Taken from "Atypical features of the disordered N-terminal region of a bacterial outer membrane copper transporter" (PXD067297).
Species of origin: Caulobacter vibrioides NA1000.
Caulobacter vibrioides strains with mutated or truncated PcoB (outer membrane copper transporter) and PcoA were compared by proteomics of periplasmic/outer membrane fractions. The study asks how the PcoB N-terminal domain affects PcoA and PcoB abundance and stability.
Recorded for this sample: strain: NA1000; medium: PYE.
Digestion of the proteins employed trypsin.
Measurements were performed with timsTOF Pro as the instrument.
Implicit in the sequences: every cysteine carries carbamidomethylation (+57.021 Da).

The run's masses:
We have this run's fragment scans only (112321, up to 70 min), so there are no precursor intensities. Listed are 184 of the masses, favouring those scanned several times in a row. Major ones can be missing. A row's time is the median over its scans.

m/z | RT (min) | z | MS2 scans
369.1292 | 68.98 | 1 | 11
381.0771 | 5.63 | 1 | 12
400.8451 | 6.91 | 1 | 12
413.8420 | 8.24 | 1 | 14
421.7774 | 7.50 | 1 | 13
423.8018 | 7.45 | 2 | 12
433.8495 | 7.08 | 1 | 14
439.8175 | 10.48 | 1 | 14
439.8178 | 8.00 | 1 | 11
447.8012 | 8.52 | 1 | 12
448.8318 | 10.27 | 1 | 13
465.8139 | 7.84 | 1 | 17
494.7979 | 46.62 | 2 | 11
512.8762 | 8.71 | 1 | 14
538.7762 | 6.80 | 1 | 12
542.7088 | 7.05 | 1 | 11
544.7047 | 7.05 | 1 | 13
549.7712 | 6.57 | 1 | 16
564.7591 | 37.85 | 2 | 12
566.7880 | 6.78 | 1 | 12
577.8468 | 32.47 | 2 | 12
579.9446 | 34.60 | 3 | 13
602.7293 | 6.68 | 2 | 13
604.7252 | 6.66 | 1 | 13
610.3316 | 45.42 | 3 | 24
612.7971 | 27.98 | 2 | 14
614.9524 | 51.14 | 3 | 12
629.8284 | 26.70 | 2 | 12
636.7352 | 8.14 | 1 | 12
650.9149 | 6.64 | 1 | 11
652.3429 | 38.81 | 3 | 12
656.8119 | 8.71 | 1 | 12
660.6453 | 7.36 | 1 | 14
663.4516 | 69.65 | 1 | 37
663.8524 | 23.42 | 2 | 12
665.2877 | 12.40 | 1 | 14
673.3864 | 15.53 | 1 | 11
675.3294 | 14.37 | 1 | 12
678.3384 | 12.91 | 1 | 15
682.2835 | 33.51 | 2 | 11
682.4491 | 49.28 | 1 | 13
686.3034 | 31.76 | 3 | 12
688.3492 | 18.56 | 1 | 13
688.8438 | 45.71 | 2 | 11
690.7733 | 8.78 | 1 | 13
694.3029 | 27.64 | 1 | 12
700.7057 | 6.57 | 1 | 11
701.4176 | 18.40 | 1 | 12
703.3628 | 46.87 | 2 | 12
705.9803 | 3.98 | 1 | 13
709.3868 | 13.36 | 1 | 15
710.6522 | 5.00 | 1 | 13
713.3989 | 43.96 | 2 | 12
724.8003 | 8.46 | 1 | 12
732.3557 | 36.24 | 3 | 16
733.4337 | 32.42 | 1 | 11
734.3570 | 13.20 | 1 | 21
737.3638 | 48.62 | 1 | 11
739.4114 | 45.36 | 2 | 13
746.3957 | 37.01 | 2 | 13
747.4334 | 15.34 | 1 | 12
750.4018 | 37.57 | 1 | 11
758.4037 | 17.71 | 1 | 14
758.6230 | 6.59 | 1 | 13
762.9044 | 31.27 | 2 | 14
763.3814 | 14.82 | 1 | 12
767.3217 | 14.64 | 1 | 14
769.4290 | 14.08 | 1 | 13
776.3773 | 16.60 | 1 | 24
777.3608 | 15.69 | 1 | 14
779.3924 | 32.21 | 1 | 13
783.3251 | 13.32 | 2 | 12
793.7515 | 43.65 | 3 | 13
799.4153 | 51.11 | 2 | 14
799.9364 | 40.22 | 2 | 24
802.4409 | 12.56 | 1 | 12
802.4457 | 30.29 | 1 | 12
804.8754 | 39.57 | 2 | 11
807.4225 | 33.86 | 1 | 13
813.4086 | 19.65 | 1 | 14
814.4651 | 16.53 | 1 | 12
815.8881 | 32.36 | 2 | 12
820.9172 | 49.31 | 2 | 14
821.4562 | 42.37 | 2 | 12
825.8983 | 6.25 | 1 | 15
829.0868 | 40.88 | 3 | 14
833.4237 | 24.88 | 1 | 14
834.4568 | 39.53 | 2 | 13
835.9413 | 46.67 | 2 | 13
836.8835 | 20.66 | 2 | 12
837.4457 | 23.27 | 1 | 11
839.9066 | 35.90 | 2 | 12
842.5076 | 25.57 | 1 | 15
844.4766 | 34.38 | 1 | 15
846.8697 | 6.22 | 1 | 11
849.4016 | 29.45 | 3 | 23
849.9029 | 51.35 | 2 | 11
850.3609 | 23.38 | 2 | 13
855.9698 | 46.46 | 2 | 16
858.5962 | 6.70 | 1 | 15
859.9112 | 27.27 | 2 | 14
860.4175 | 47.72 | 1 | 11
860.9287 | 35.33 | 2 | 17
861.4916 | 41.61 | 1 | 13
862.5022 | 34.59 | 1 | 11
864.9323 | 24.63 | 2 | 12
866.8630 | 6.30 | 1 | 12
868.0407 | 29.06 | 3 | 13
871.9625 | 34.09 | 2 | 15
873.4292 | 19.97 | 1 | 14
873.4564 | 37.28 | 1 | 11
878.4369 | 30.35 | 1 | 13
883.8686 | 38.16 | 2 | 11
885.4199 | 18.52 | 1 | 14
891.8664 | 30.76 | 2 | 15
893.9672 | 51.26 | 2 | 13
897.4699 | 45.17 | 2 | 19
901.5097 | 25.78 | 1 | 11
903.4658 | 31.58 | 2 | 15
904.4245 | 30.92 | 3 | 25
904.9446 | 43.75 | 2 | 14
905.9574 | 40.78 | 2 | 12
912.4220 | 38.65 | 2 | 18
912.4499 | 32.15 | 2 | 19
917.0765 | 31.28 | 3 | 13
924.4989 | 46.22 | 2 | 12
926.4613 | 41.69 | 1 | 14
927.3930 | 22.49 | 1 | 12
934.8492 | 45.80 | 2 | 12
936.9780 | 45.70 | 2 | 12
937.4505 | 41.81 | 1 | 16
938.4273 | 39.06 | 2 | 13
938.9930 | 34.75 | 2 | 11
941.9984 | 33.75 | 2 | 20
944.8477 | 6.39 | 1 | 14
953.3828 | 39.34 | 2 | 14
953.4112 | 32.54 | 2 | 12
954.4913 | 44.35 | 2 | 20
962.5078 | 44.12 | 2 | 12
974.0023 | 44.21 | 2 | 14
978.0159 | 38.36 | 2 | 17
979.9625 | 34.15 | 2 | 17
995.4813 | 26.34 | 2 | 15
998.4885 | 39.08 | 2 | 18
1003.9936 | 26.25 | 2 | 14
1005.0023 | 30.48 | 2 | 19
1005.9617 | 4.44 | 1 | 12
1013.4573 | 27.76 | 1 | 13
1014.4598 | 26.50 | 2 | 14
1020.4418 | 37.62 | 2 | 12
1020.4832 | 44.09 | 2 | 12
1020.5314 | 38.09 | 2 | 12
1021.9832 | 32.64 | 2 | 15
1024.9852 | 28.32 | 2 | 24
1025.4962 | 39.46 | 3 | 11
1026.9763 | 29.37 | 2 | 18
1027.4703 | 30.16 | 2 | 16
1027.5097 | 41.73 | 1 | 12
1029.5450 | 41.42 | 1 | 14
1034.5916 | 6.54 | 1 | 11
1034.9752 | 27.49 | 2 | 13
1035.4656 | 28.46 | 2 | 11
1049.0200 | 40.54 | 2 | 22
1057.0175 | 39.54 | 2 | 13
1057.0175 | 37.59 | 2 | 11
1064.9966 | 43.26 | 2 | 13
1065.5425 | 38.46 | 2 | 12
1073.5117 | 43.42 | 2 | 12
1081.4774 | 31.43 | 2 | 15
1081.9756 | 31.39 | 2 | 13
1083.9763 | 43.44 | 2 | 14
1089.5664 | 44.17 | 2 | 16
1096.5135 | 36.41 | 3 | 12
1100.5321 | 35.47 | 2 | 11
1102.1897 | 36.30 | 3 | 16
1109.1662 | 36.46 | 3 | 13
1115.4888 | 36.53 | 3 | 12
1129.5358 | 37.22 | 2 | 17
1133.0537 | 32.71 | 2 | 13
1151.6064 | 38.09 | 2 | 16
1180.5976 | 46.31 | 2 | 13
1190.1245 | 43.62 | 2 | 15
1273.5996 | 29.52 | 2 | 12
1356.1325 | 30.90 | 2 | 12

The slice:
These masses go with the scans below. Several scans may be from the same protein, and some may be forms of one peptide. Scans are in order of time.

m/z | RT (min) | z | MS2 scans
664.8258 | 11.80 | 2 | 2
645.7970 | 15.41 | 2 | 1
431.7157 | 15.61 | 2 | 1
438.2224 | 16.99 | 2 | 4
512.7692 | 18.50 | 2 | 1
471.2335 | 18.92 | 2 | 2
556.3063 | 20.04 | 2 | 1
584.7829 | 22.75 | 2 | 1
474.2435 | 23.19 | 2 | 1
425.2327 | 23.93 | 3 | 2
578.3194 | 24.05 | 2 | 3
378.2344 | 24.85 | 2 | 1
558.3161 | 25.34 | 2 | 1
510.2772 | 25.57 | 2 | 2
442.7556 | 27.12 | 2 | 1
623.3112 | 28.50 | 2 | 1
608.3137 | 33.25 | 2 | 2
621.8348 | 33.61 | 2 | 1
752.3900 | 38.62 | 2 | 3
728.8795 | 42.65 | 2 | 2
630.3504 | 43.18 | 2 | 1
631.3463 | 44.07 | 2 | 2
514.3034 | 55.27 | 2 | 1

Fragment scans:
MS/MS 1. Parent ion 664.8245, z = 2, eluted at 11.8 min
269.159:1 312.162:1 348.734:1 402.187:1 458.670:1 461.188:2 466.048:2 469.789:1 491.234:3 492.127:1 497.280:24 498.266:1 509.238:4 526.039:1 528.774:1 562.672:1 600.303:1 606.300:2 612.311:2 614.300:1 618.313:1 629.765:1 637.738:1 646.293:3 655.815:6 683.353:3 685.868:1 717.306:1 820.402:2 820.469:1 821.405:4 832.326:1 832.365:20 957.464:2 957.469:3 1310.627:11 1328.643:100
Peak assignments: y5 (497.280), y6 +D (612.311), y7 +A (683.353), y8 +H (820.402), y9 +H (957.464), y10^2+ +V (528.774), y12^2+ +NG (614.300), b5 (509.238), b6 +H (646.293), b8 +AD (832.365), y3-NH3 (312.162), y8-NH3^2+ (402.187), b5-H2O (491.234), a6 (618.313), p-H2O^2+ (655.815), p (1328.643), internal HHAD (461.188)
Assignment: TNGVHHADPAPGR
Certainty: near certain, 99%

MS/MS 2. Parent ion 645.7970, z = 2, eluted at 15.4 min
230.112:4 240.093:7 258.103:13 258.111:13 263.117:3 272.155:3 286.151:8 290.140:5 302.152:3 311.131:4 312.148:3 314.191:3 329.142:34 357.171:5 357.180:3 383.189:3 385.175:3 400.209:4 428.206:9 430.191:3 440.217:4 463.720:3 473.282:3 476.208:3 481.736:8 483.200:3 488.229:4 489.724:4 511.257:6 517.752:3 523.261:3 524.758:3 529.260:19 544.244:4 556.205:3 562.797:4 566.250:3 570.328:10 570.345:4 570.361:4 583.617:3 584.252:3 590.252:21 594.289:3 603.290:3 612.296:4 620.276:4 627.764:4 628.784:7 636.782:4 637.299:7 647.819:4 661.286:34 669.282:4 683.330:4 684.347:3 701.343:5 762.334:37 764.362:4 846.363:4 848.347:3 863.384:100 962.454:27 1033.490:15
Peak assignments: y4 (476.208), y5 +N (590.252), y6 +A (661.286), y7 +T (762.334), y8 +T (863.384), y9 +V (962.454), y9^2+ (481.736), y10 +A (1033.490), b3 +ADA (258.111), b4 +A (329.142), b5 +V (428.206), b6 +T (529.260), b8 +TA (701.343), y8-NH3 (846.363), y11-NH3^2+ (544.244), b3-H2O (240.093), b4-H2O (311.131), b6-H2O (511.257), b7-H2O (612.296), b8-H2O (683.330), a3 (230.112), p-H2O^2+ (636.782)
Assignment: ADAAVTTANADDR
Certainty: near certain, 99%

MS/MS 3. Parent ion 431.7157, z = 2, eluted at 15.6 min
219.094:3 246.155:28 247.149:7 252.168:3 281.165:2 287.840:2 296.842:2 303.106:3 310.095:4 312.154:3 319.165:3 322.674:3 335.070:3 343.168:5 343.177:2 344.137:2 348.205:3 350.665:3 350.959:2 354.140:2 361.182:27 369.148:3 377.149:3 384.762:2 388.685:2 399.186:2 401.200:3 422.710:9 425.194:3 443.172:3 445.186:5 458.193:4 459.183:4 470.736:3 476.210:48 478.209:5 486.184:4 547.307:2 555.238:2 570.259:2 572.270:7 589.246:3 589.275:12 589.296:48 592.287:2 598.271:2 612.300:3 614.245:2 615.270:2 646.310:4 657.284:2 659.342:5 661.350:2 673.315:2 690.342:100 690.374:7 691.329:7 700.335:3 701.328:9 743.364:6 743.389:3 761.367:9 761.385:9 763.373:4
Peak assignments: y2 +AR (246.155), y3 +D (361.182), y4 +D (476.210), y5 +L (589.296), y6 +T (690.342), y7 +A (761.385), y3-H2O (343.177), y4-H2O (458.193), y4-NH3 (459.183), y5-NH3 (572.270), y6-NH3 (673.315), y7-H2O (743.364), p-H2O^2+ (422.710), internal ATLD (401.200)
Assignment: TATLDDAR
Certainty: near certain, 99%

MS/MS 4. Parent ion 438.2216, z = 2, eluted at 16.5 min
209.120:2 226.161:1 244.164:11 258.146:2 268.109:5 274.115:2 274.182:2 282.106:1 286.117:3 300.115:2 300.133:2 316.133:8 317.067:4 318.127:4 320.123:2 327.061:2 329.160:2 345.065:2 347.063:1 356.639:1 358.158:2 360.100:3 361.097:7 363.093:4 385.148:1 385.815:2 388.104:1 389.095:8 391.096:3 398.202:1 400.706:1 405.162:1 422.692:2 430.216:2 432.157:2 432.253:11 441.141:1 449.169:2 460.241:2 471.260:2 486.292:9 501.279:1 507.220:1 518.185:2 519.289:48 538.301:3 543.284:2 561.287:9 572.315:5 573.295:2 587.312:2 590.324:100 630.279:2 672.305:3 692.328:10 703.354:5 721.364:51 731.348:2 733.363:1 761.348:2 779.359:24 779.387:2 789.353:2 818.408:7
Peak assignments: y2 +VR (274.182), y4 +SA (432.253), y5 +S (519.289), y6 +A (590.324), y7 +M (721.364), y8 +P (818.408), b3 +GPM (286.117), y5-H2O (501.279), y6-H2O (572.315), y6-NH3 (573.295), y7-H2O (703.354), y8-H2O^2+ (400.706), b3-H2O (268.109)
Assignment: GPMASSAVR
Certainty: near certain, 99%

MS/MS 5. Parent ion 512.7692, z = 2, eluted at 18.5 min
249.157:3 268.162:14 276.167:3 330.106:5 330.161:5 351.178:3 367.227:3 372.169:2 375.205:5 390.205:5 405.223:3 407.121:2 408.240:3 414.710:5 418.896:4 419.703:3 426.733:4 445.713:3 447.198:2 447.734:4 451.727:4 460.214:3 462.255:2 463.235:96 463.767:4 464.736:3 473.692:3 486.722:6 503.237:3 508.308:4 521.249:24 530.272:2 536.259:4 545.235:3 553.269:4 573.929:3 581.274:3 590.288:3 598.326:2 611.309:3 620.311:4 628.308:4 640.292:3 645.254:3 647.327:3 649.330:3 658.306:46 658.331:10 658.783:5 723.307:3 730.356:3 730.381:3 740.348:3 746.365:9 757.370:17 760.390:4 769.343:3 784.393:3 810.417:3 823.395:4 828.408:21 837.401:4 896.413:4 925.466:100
Peak assignments: y2 +TR (276.167), y3 +N (390.205), y4 +M (521.249), y5 +H (658.306), y6 +V (757.370), y7 +A (828.408), y7^2+ (414.710), y8 +P (925.466), y8^2+ (463.235), b3 +VPA (268.162), b4 +V (367.227), y4-H2O (503.237), y5-H2O (640.292), y6-NH3 (740.348), y7-H2O (810.417), internal PAVH (405.223), internal PAVHM (536.259)
Assignment: VPAVHMNTR
Certainty: near certain, 99%

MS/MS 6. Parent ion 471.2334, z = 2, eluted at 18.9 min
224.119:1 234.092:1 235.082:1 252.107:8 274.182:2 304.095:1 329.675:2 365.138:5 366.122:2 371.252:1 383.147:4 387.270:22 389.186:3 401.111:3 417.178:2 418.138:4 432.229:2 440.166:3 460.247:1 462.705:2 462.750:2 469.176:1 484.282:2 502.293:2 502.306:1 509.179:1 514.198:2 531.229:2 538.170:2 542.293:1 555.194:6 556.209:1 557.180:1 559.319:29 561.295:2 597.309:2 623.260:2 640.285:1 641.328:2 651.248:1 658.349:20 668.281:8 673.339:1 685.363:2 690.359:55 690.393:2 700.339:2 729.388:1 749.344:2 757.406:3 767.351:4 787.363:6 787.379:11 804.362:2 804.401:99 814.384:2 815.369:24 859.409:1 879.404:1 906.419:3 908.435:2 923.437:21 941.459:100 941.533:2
Peak assignments: y3 +IVR (387.270), y4 +D (502.293), y5 +G (559.319), y6 +M (690.359), y7 +N (804.401), b2 +HN (252.107), b3 +M (383.147), b4 +G (440.166), b5 +D (555.194), b6 +I (668.281), b7 +V (767.351), y4-H2O (484.282), y5-NH3 (542.293), y6-NH3 (673.339), y7-NH3 (787.379), b2-NH3 (235.082), b3-H2O (365.138), b3-NH3 (366.122), b5-NH3 (538.170), b6-NH3 (651.248), b7-H2O (749.344), a6 (640.285), p (941.459), internal MGD (304.095), internal MGDI (417.178), internal NMGD (418.138)
Assignment: HNMGDIVR
Certainty: near certain, 99%

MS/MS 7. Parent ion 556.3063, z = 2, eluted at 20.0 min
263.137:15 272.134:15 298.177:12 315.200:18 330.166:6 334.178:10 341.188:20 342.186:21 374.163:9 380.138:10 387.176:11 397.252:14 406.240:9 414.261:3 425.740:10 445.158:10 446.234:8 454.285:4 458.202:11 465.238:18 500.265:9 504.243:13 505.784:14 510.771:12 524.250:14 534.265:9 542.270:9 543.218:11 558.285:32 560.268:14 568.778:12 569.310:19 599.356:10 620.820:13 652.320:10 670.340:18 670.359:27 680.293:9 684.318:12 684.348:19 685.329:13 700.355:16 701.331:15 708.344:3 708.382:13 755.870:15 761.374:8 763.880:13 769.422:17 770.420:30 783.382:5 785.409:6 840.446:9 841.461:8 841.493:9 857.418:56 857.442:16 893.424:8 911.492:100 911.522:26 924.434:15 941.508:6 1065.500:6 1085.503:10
Peak assignments: y3 +HGK (341.188), y4 +L (454.285), y5 +D (569.310), y6 +T (670.359), y7 +V (769.422), y8 +A (840.446), y9 +A (911.492), y10^2+ +V (505.784), internal TDL (330.166)
Assignment: TVAAVTDLHGK
Certainty: near certain, 99%

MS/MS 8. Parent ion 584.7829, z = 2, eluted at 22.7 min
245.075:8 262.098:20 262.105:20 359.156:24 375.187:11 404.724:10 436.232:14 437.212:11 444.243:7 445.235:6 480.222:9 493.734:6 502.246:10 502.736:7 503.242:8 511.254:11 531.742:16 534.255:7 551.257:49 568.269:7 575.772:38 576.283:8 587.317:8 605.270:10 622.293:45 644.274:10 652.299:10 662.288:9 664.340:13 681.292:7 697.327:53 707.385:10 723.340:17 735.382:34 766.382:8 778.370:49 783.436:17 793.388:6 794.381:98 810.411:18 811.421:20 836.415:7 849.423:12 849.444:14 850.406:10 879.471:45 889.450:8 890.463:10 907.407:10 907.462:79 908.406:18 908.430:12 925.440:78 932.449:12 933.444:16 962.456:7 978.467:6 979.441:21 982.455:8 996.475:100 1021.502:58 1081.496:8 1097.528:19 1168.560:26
Peak assignments: y2 +NE (262.105), y3 +L (375.187), y6 +NHA (697.327), y7 +L (810.411), y8 +D (925.440), y9 +A (996.475), y10 +T (1097.528), b4 (359.156), b7 +LNH (723.340), b8 +A (794.381), b9 +L (907.462), b10 +N (1021.502), b10^2+ (511.254), y2-NH3 (245.075), y7-NH3 (793.388), y8-NH3 (908.406), y9-H2O (978.467), y9-NH3 (979.441), b6-H2O (568.269), b9-H2O (889.450), b9-H2O^2+ (445.235), b10-H2O^2+ (502.246), a8 (766.382), a9 (879.471), p-H2O^2+ (575.772), p (1168.560), internal LNHA (436.232), internal DLNH (480.222)
Assignment: ATADLNHALNE
Certainty: near certain, 99%

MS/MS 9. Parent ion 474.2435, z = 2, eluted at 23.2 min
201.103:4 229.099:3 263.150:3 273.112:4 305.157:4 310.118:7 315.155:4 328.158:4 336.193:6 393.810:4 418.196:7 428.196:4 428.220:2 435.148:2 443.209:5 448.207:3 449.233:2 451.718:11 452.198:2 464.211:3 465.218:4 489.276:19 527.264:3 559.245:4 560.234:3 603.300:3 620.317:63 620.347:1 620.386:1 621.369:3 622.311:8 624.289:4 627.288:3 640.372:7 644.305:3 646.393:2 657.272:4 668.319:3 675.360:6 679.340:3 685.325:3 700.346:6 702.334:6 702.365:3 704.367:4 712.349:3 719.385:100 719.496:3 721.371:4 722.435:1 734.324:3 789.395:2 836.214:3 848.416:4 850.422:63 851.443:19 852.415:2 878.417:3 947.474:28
Peak assignments: y4 (489.276), y5 +M (620.317), y6 +V (719.385), y7 +M (850.422), b2 +PM (229.099), y6-NH3 (702.365), b6-NH3 (657.272), a2 (201.103), p (947.474)
Assignment: PMVMNTVR
Certainty: near certain, 98%

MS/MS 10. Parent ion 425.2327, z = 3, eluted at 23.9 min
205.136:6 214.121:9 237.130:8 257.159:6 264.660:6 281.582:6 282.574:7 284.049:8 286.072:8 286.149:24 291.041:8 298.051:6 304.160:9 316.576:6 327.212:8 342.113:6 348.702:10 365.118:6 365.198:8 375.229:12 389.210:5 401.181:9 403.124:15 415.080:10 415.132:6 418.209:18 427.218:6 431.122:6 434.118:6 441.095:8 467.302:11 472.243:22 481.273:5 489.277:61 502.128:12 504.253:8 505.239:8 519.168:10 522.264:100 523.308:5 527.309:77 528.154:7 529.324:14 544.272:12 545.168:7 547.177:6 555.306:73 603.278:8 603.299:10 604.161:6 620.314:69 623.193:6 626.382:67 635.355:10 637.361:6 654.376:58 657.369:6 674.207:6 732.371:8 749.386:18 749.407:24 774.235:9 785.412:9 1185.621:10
Relative to scan 9, this peptide measures about 326.20 Da heavier. Shared peaks include that scan's y4 and y5. Moved by the same mass: scan 9's b2 to 555.306 (b5 here).
Peak assignments: y3 +TVR (375.229), y4 +N (489.277), y5 +M (620.314), b3 +AVR (327.212), b5 +PM (555.306), b6 +V (654.376), b7 +M (785.412), y2-NH3 (257.159), y4-NH3 (472.243), y5-NH3 (603.299), y10-NH3 (1185.621), a5 (527.309), a6 (626.382)
Assignment: AVRPMVMNTVR
Certainty: near certain, 99%

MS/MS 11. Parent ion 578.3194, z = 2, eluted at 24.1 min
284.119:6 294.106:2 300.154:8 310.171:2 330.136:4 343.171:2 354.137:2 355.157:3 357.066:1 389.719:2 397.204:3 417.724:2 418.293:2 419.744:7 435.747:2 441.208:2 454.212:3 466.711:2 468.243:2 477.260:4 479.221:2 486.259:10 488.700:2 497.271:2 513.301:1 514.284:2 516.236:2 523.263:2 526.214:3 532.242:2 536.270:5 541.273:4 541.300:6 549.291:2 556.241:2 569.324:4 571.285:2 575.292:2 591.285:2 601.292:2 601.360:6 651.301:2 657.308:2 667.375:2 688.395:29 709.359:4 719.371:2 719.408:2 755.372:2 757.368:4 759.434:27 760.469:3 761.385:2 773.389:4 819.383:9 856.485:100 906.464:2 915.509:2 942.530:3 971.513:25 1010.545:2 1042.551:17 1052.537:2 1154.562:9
Peak assignments: y6 (601.360), y7 +S (688.395), y8 +A (759.434), y9 +P (856.485), y10 +D (971.513), y10^2+ (486.259), y11 +A (1042.551), b3 +IAD (300.154), b4 +P (397.204), b5 +A (468.243), y9-H2O^2+ (419.744), internal ADPA (355.157), internal PASGQ (441.208)
Assignment: IADPASGQGLVK
Certainty: near certain, 99%

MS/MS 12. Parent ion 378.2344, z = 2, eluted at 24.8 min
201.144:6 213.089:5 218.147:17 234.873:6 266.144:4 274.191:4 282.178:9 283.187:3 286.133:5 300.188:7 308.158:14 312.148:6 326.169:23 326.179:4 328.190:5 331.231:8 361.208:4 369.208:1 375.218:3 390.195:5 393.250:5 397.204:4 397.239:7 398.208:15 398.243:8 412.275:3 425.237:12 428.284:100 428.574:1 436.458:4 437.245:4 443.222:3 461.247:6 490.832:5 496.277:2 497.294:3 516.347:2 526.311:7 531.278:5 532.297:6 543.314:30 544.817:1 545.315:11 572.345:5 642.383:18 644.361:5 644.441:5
Peak assignments: y2 +AK (218.147), y3 +I (331.231), y4 +P (428.284), y5 +D (543.314), y6 +V (642.383), b3 +LVD (328.190), b4 +P (425.237), a3 (300.188), internal PIA (282.178), internal DPI (326.169), internal DPIA (397.204)
Assignment: LVDPIAK
Certainty: near certain, 98%

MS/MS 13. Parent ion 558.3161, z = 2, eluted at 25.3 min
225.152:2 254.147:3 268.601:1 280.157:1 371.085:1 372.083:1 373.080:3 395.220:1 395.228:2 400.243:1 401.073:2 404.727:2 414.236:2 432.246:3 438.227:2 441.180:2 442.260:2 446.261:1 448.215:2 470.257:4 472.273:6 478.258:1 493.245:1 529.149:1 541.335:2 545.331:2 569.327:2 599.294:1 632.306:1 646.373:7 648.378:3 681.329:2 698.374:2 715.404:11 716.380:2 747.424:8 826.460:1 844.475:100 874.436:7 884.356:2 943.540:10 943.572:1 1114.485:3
Peak assignments: y4 (432.246), y5 +I (545.331), y6 +T (646.373), y7 +T (747.424), y8 +P (844.475), y9 +V (943.540), y9^2+ (472.273), b5 (470.257), y4-H2O (414.236), y8-H2O (826.460), b3-H2O (254.147), internal PTTIGV (569.327)
Assignment: ATVPTTIGVEK
Certainty: near certain, 99%

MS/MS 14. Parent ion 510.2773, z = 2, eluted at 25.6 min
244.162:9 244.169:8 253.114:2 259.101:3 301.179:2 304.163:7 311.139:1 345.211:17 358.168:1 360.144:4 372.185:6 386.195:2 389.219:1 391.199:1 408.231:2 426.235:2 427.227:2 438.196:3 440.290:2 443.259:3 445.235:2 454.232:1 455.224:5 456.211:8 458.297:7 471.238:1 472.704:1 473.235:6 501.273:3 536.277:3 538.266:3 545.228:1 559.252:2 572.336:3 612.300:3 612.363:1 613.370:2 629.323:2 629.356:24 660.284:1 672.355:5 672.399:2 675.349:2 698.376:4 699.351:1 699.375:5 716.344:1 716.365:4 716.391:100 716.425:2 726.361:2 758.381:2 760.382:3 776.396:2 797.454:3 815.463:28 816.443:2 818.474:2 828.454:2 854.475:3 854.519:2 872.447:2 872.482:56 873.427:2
Peak assignments: y2 +PK (244.169), y3 +T (345.211), y4 +I (458.297), y5 +N (572.336), y6 +G (629.356), y7 +S (716.391), y8 +V (815.463), y8^2+ (408.231), y9 +G (872.482), b3 +FGV (304.163), b4 +S (391.199), b7 +GNI (675.349), b8 +T (776.396), y4-H2O (440.290), y7-H2O (698.376), y7-NH3 (699.375), y8-H2O (797.454), y9-H2O (854.475), b6-NH3 (545.228), b8-H2O (758.381), p-H2O^2+ (501.273), internal SGN (259.101), internal VSGN (358.168), internal SGNI (372.185), internal NITP (426.235)
Assignment: FGVSGNITPK
Certainty: near certain, 99%

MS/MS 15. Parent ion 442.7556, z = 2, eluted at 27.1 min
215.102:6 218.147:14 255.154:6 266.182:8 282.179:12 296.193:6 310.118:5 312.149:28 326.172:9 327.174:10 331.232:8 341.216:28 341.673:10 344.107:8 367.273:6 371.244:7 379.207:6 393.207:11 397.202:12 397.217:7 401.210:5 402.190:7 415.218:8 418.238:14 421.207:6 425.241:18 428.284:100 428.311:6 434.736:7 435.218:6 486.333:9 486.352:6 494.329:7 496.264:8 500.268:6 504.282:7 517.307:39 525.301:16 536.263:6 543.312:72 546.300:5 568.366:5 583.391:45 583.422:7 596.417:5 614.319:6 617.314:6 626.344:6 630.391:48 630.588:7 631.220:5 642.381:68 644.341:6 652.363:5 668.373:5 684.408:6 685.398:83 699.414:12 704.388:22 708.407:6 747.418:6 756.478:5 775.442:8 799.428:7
Compared with scan 12, the neutral mass is about 129.04 Da heavier. The peaks in common include that scan's y2, y3, y4, y5 and y6.
Peak assignments: y2 +AK (218.147), y3 +I (331.232), y4 +P (428.284), y5 +D (543.312), y6 +V (642.381), y5-H2O (525.301), b5-H2O (536.263), internal PIA (282.179), internal DPI (326.172), internal LVDP (425.241)
Assignment: ELVDPIAK
Certainty: very likely, 90%

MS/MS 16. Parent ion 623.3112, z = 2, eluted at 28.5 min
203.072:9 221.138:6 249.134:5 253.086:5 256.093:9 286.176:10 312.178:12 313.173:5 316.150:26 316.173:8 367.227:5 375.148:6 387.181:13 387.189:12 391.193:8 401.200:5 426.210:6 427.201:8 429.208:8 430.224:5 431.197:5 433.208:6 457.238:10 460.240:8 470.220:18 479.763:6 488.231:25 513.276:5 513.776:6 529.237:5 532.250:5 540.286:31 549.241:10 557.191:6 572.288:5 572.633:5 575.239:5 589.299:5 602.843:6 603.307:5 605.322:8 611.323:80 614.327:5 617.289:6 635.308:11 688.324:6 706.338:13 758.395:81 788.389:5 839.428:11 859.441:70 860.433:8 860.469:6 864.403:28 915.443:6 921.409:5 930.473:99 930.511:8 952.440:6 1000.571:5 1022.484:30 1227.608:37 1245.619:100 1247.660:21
Peak assignments: y2 +HR (312.178), y3 +D (427.201), y4 +I (540.286), y5 +A (611.323), y6 +F (758.395), y7 +T (859.441), y7^2+ (430.224), y8 +A (930.473), b3 +SDI (316.150), b4 +A (387.189), b5 +T (488.231), b6 +F (635.308), b7 +A (706.338), y8-NH3^2+ (457.238), y9-H2O^2+ (513.276), y9-NH3^2+ (513.776), b5-H2O (470.220), b6-H2O (617.289), b7-H2O (688.324), a5 (460.240), p (1245.619), internal IAT (286.176), internal DIAT (401.200)
Assignment: SDIATFAIDHR
Certainty: near certain, 99%

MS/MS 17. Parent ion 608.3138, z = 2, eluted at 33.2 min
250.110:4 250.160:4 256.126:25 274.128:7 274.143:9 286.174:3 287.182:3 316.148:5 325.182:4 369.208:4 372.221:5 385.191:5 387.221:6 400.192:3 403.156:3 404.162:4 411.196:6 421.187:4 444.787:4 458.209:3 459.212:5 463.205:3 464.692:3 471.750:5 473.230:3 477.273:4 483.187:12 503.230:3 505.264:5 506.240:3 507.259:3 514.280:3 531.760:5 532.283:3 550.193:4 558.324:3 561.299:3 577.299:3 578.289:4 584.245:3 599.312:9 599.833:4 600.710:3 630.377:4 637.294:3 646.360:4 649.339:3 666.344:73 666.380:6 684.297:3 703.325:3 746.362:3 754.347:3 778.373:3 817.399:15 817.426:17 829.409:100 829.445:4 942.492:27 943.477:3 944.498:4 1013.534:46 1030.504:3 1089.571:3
Peak assignments: y6 (666.344), y7 +Y (829.409), y8 +L (942.492), y8^2+ (471.750), y9 +A (1013.534), y9^2+ (507.259), b3 +TTA (274.143), b4 +L (387.221), b3-H2O (256.126), b4-H2O (369.208), b5-H2O (532.283), p-H2O^2+ (599.312), internal TAL (286.174), internal DTV (316.148), internal YGFD (483.187)
Assignment: TTALYGFDTVK
Certainty: very likely, 90%

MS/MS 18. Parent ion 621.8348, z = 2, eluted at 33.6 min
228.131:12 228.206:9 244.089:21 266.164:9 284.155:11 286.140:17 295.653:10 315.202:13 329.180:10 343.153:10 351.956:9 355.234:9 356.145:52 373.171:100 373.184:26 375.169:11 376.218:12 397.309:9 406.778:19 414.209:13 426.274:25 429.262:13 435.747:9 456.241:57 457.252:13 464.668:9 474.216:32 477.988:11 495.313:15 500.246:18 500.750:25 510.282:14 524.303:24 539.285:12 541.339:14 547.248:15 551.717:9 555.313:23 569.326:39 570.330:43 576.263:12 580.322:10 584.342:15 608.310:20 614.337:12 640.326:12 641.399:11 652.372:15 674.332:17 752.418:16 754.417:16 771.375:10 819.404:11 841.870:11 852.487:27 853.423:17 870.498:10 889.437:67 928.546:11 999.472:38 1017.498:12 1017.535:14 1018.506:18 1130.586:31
Peak assignments: y3 +PQE (373.171), y4 +T (474.216), y6 +VT (674.332), b3 +IDG (286.140), b5 +AV (456.241), b6 +L (569.326), b9 +VTT (870.498), y3-NH3 (356.145), b9-H2O (852.487), internal GAV (228.131), internal DGA (244.089)
Assignment: IDGAVLVTTPQE
Certainty: likely, 65%
Competing matches: something unlisted, long shot, 35%

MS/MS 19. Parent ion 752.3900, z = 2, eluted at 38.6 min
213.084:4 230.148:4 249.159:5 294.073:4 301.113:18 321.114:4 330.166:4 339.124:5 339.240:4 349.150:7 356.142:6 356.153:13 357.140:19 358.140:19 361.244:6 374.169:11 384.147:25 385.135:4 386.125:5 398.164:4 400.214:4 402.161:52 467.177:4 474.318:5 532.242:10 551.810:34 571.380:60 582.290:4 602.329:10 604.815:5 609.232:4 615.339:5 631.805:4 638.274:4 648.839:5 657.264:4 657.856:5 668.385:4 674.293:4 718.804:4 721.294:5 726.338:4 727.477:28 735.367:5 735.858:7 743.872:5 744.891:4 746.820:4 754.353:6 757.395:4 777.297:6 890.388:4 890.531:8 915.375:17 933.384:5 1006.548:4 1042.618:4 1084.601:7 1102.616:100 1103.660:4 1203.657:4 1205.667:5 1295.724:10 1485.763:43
Peak assignments: y3 +LTK (361.244), y5 +PL (571.380), y7 +GV (727.477), y8 +Y (890.531), y10 +PD (1102.616), y10^2+ (551.810), y11 +T (1203.657), y11^2+ (602.329), b3 +GDQ (301.113), b4 +T (402.161), b7 +PDY (777.297), b9 +GV (933.384), y2-H2O (230.148), y10-H2O (1084.601), y12-NH3^2+ (657.856), b4-H2O (384.147), b4-NH3 (385.135), b9-H2O (915.375), a4 (374.169), p-NH3^2+ (743.872), internal PDYGV (532.242)
Assignment: GDQTPDYGVPLLTK
Certainty: very likely, 90%

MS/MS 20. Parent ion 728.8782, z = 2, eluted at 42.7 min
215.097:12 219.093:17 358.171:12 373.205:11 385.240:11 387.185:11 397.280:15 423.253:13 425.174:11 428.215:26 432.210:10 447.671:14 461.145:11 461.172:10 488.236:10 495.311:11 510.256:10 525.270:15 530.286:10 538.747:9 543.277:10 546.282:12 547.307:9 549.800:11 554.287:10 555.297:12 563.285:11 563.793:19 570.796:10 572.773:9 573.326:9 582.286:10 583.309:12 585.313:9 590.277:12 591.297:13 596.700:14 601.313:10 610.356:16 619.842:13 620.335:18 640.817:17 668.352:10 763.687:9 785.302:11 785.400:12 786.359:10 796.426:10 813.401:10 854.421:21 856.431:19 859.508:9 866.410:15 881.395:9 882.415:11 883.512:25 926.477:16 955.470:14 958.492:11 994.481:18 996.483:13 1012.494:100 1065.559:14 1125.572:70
Peak assignments: y2 +AE (219.093), y6 (573.326), y9 +PDA (856.431), b4 (385.240), b6 +DT (601.313), b8 +PD (813.401), b11 +AGA (1012.494), b12 +I (1125.572), b6-H2O (583.309), b9-H2O (866.410), b11-H2O (994.481), a8 (785.400)
Assignment: VATIDTPDAGAILAE
Certainty: very likely, 90%

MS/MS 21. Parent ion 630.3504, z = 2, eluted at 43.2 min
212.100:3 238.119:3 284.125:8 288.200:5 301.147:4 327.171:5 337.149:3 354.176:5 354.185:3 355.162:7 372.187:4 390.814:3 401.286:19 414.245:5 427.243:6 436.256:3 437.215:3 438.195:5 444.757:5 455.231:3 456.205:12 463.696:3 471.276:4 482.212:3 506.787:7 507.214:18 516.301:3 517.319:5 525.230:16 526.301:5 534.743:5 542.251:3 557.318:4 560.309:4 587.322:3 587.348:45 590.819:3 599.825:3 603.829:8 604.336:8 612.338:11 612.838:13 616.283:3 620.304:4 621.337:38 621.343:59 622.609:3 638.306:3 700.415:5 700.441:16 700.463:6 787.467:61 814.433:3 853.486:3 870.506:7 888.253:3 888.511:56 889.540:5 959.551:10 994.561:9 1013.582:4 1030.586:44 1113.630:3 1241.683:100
Peak assignments: y2 +LR (288.200), y3 +I (401.286), y5 +AD (587.348), y6 +L (700.441), y7 +S (787.467), y8 +T (888.511), y8^2+ (444.757), y9 +A (959.551), y10 +A (1030.586), b3 +QTA (301.147), b4 +A (372.187), y8-H2O (870.506), y9-H2O^2+ (471.276), y10-H2O^2+ (506.787), y11-H2O (1113.630), y11-H2O^2+ (557.318), b2-H2O (212.100), b3-NH3 (284.125), b4-H2O (354.176), b4-NH3 (355.162), b5-H2O (455.231), b5-NH3 (456.205), b6-H2O (542.251), p-H2O^2+ (621.343)
Assignment: QTAATSLADILR
Certainty: near certain, 99%

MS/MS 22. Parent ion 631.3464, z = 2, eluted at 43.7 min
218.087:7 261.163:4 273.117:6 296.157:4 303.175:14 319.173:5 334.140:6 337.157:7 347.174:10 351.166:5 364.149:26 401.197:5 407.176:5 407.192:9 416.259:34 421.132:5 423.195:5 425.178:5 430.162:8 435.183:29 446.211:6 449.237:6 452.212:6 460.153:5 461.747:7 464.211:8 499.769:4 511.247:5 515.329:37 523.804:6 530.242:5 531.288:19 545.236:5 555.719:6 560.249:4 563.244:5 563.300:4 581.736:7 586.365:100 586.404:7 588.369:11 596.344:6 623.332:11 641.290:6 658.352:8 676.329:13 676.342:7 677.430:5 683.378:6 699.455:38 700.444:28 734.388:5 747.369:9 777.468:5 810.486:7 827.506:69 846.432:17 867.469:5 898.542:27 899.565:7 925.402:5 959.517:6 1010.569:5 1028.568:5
Peak assignments: y3 +GAR (303.175), y4 +L (416.259), y5 +V (515.329), y6 +A (586.365), y7 +L (699.455), y8 +Q (827.506), y9 +A (898.542), b3 +TDF (364.149), b4 +A (435.183), b5 +Q (563.244), b6 +L (676.329), b7 +A (747.369), b8 +V (846.432), b9 +L (959.517), y8-NH3 (810.486), b5-H2O (545.236), a4 (407.192), internal DFA (334.140)
Assignment: TDFAQLAVLGAR
Certainty: near certain, 99%

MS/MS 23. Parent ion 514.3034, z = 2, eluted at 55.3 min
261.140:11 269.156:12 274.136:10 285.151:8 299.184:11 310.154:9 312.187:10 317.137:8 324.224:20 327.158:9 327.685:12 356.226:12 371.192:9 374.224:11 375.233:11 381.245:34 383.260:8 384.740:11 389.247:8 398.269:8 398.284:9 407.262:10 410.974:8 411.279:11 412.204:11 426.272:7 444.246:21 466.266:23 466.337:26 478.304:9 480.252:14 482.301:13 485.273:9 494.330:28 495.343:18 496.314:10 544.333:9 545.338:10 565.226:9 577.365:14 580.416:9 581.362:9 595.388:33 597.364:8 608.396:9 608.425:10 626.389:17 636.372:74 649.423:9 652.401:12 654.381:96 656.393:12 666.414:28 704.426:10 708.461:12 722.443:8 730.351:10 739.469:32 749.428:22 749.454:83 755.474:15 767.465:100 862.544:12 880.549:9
Peak assignments: y3 +LIE (374.224), y5 +LG (544.333), b3 +TAT (274.136), b4 +P (371.192), b6 +IL (597.364), b7 +G (654.381), b8 +L (767.465), b9 +I (880.549), b5-H2O (466.266), b7-H2O (636.372), b8-H2O (749.454), b9-H2O (862.544), a7 (626.389), a8 (739.469), internal PILGL (494.330)
Assignment: TATPILGLIE
Certainty: near certain, 99%

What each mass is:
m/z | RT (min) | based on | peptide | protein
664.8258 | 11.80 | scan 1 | TNGVHHADPAPGR | TonB-dependent receptor (A0A0H3C5S7)
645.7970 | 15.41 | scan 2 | ADAAVTTANADDR | TonB-dependent receptor (A0A0H3C5S7)
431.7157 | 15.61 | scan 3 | TATLDDAR | Iron-sulfur cluster carrier protein (A0A0H3CBE0)
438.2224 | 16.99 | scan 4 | GPMASSAVR | Iron-sulfur cluster carrier protein (A0A0H3CBE0)
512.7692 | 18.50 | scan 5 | VPAVHMNTR | hemF
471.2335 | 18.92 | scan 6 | HNMGDIVR | clpB
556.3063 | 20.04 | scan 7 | TVAAVTDLHGK | TonB-dependent receptor (A0A0H3C5S7)
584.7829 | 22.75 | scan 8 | ATADLNHALNE | TonB-dependent receptor (A0A0H3C5S7)
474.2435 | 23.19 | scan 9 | PMVMNTVR | clpB
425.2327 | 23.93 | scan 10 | AVRPMVMNTVR | clpB
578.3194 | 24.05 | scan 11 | IADPASGQGLVK | Iron-sulfur cluster carrier protein (A0A0H3CBE0)
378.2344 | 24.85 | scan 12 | LVDPIAK | clpB
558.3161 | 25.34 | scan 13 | ATVPTTIGVEK | gloB
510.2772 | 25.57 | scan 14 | FGVSGNITPK | TonB-dependent receptor (A0A0H3C5S7)
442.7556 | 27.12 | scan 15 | ELVDPIAK | clpB
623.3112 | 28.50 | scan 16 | SDIATFAIDHR | TonB-dependent receptor (A0A0H3C5S7)
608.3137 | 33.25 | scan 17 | TTALYGFDTVK | TonB-dependent receptor (A0A0H3C5S7)
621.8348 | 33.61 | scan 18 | IDGAVLVTTPQE (uncertain) | Iron-sulfur cluster carrier protein (A0A0H3CBE0), if the peptide is right
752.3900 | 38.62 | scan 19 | GDQTPDYGVPLLTK | TonB-dependent receptor (A0A0H3C5S7)
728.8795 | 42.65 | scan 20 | VATIDTPDAGAILAE | gloB
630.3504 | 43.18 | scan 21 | QTAATSLADILR | TonB-dependent receptor (A0A0H3C5S7)
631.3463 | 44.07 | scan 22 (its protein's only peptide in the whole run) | TDFAQLAVLGAR | ADP-heptose--LPS heptosyltransferase (A0A0H3C7B3) (rests on one peptide)
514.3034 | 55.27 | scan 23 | TATPILGLIE | Iron-sulfur cluster carrier protein (A0A0H3CBE0)

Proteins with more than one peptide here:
- Scans 1, 2, 7, 8, 14, 16, 17, 19 and 21: 9 peptides of TonB-dependent receptor (CCNA_00028, A0A0H3C5S7). These scans cover residues 41-53, 94-105, 204-214, 265-278, 309-319, 372-382, 465-475, 629-638 and 751-763 of its 773 residues.
- Scans 3, 4, 11 and 23: 4 peptides of Iron-sulfur cluster carrier protein (CCNA_02180, A0A0H3CBE0). These scans cover residues 2-9, 15-26, 204-212 and 278-287 of its 366 residues. Scan 18 may belong here too.
- Scans 6, 9, 10, 12 and 15: 5 peptides of Chaperone protein ClpB (clpB, Q9A9T4). These scans cover residues 734-744, 767-774 and 822-829 of its 859 residues.
- Scans 13 and 20: 2 peptides of Hydroxyacylglutathione hydrolase (gloB, A0A0H3C4Z8). These scans cover residues 27-41 and 205-215 of its 249 residues.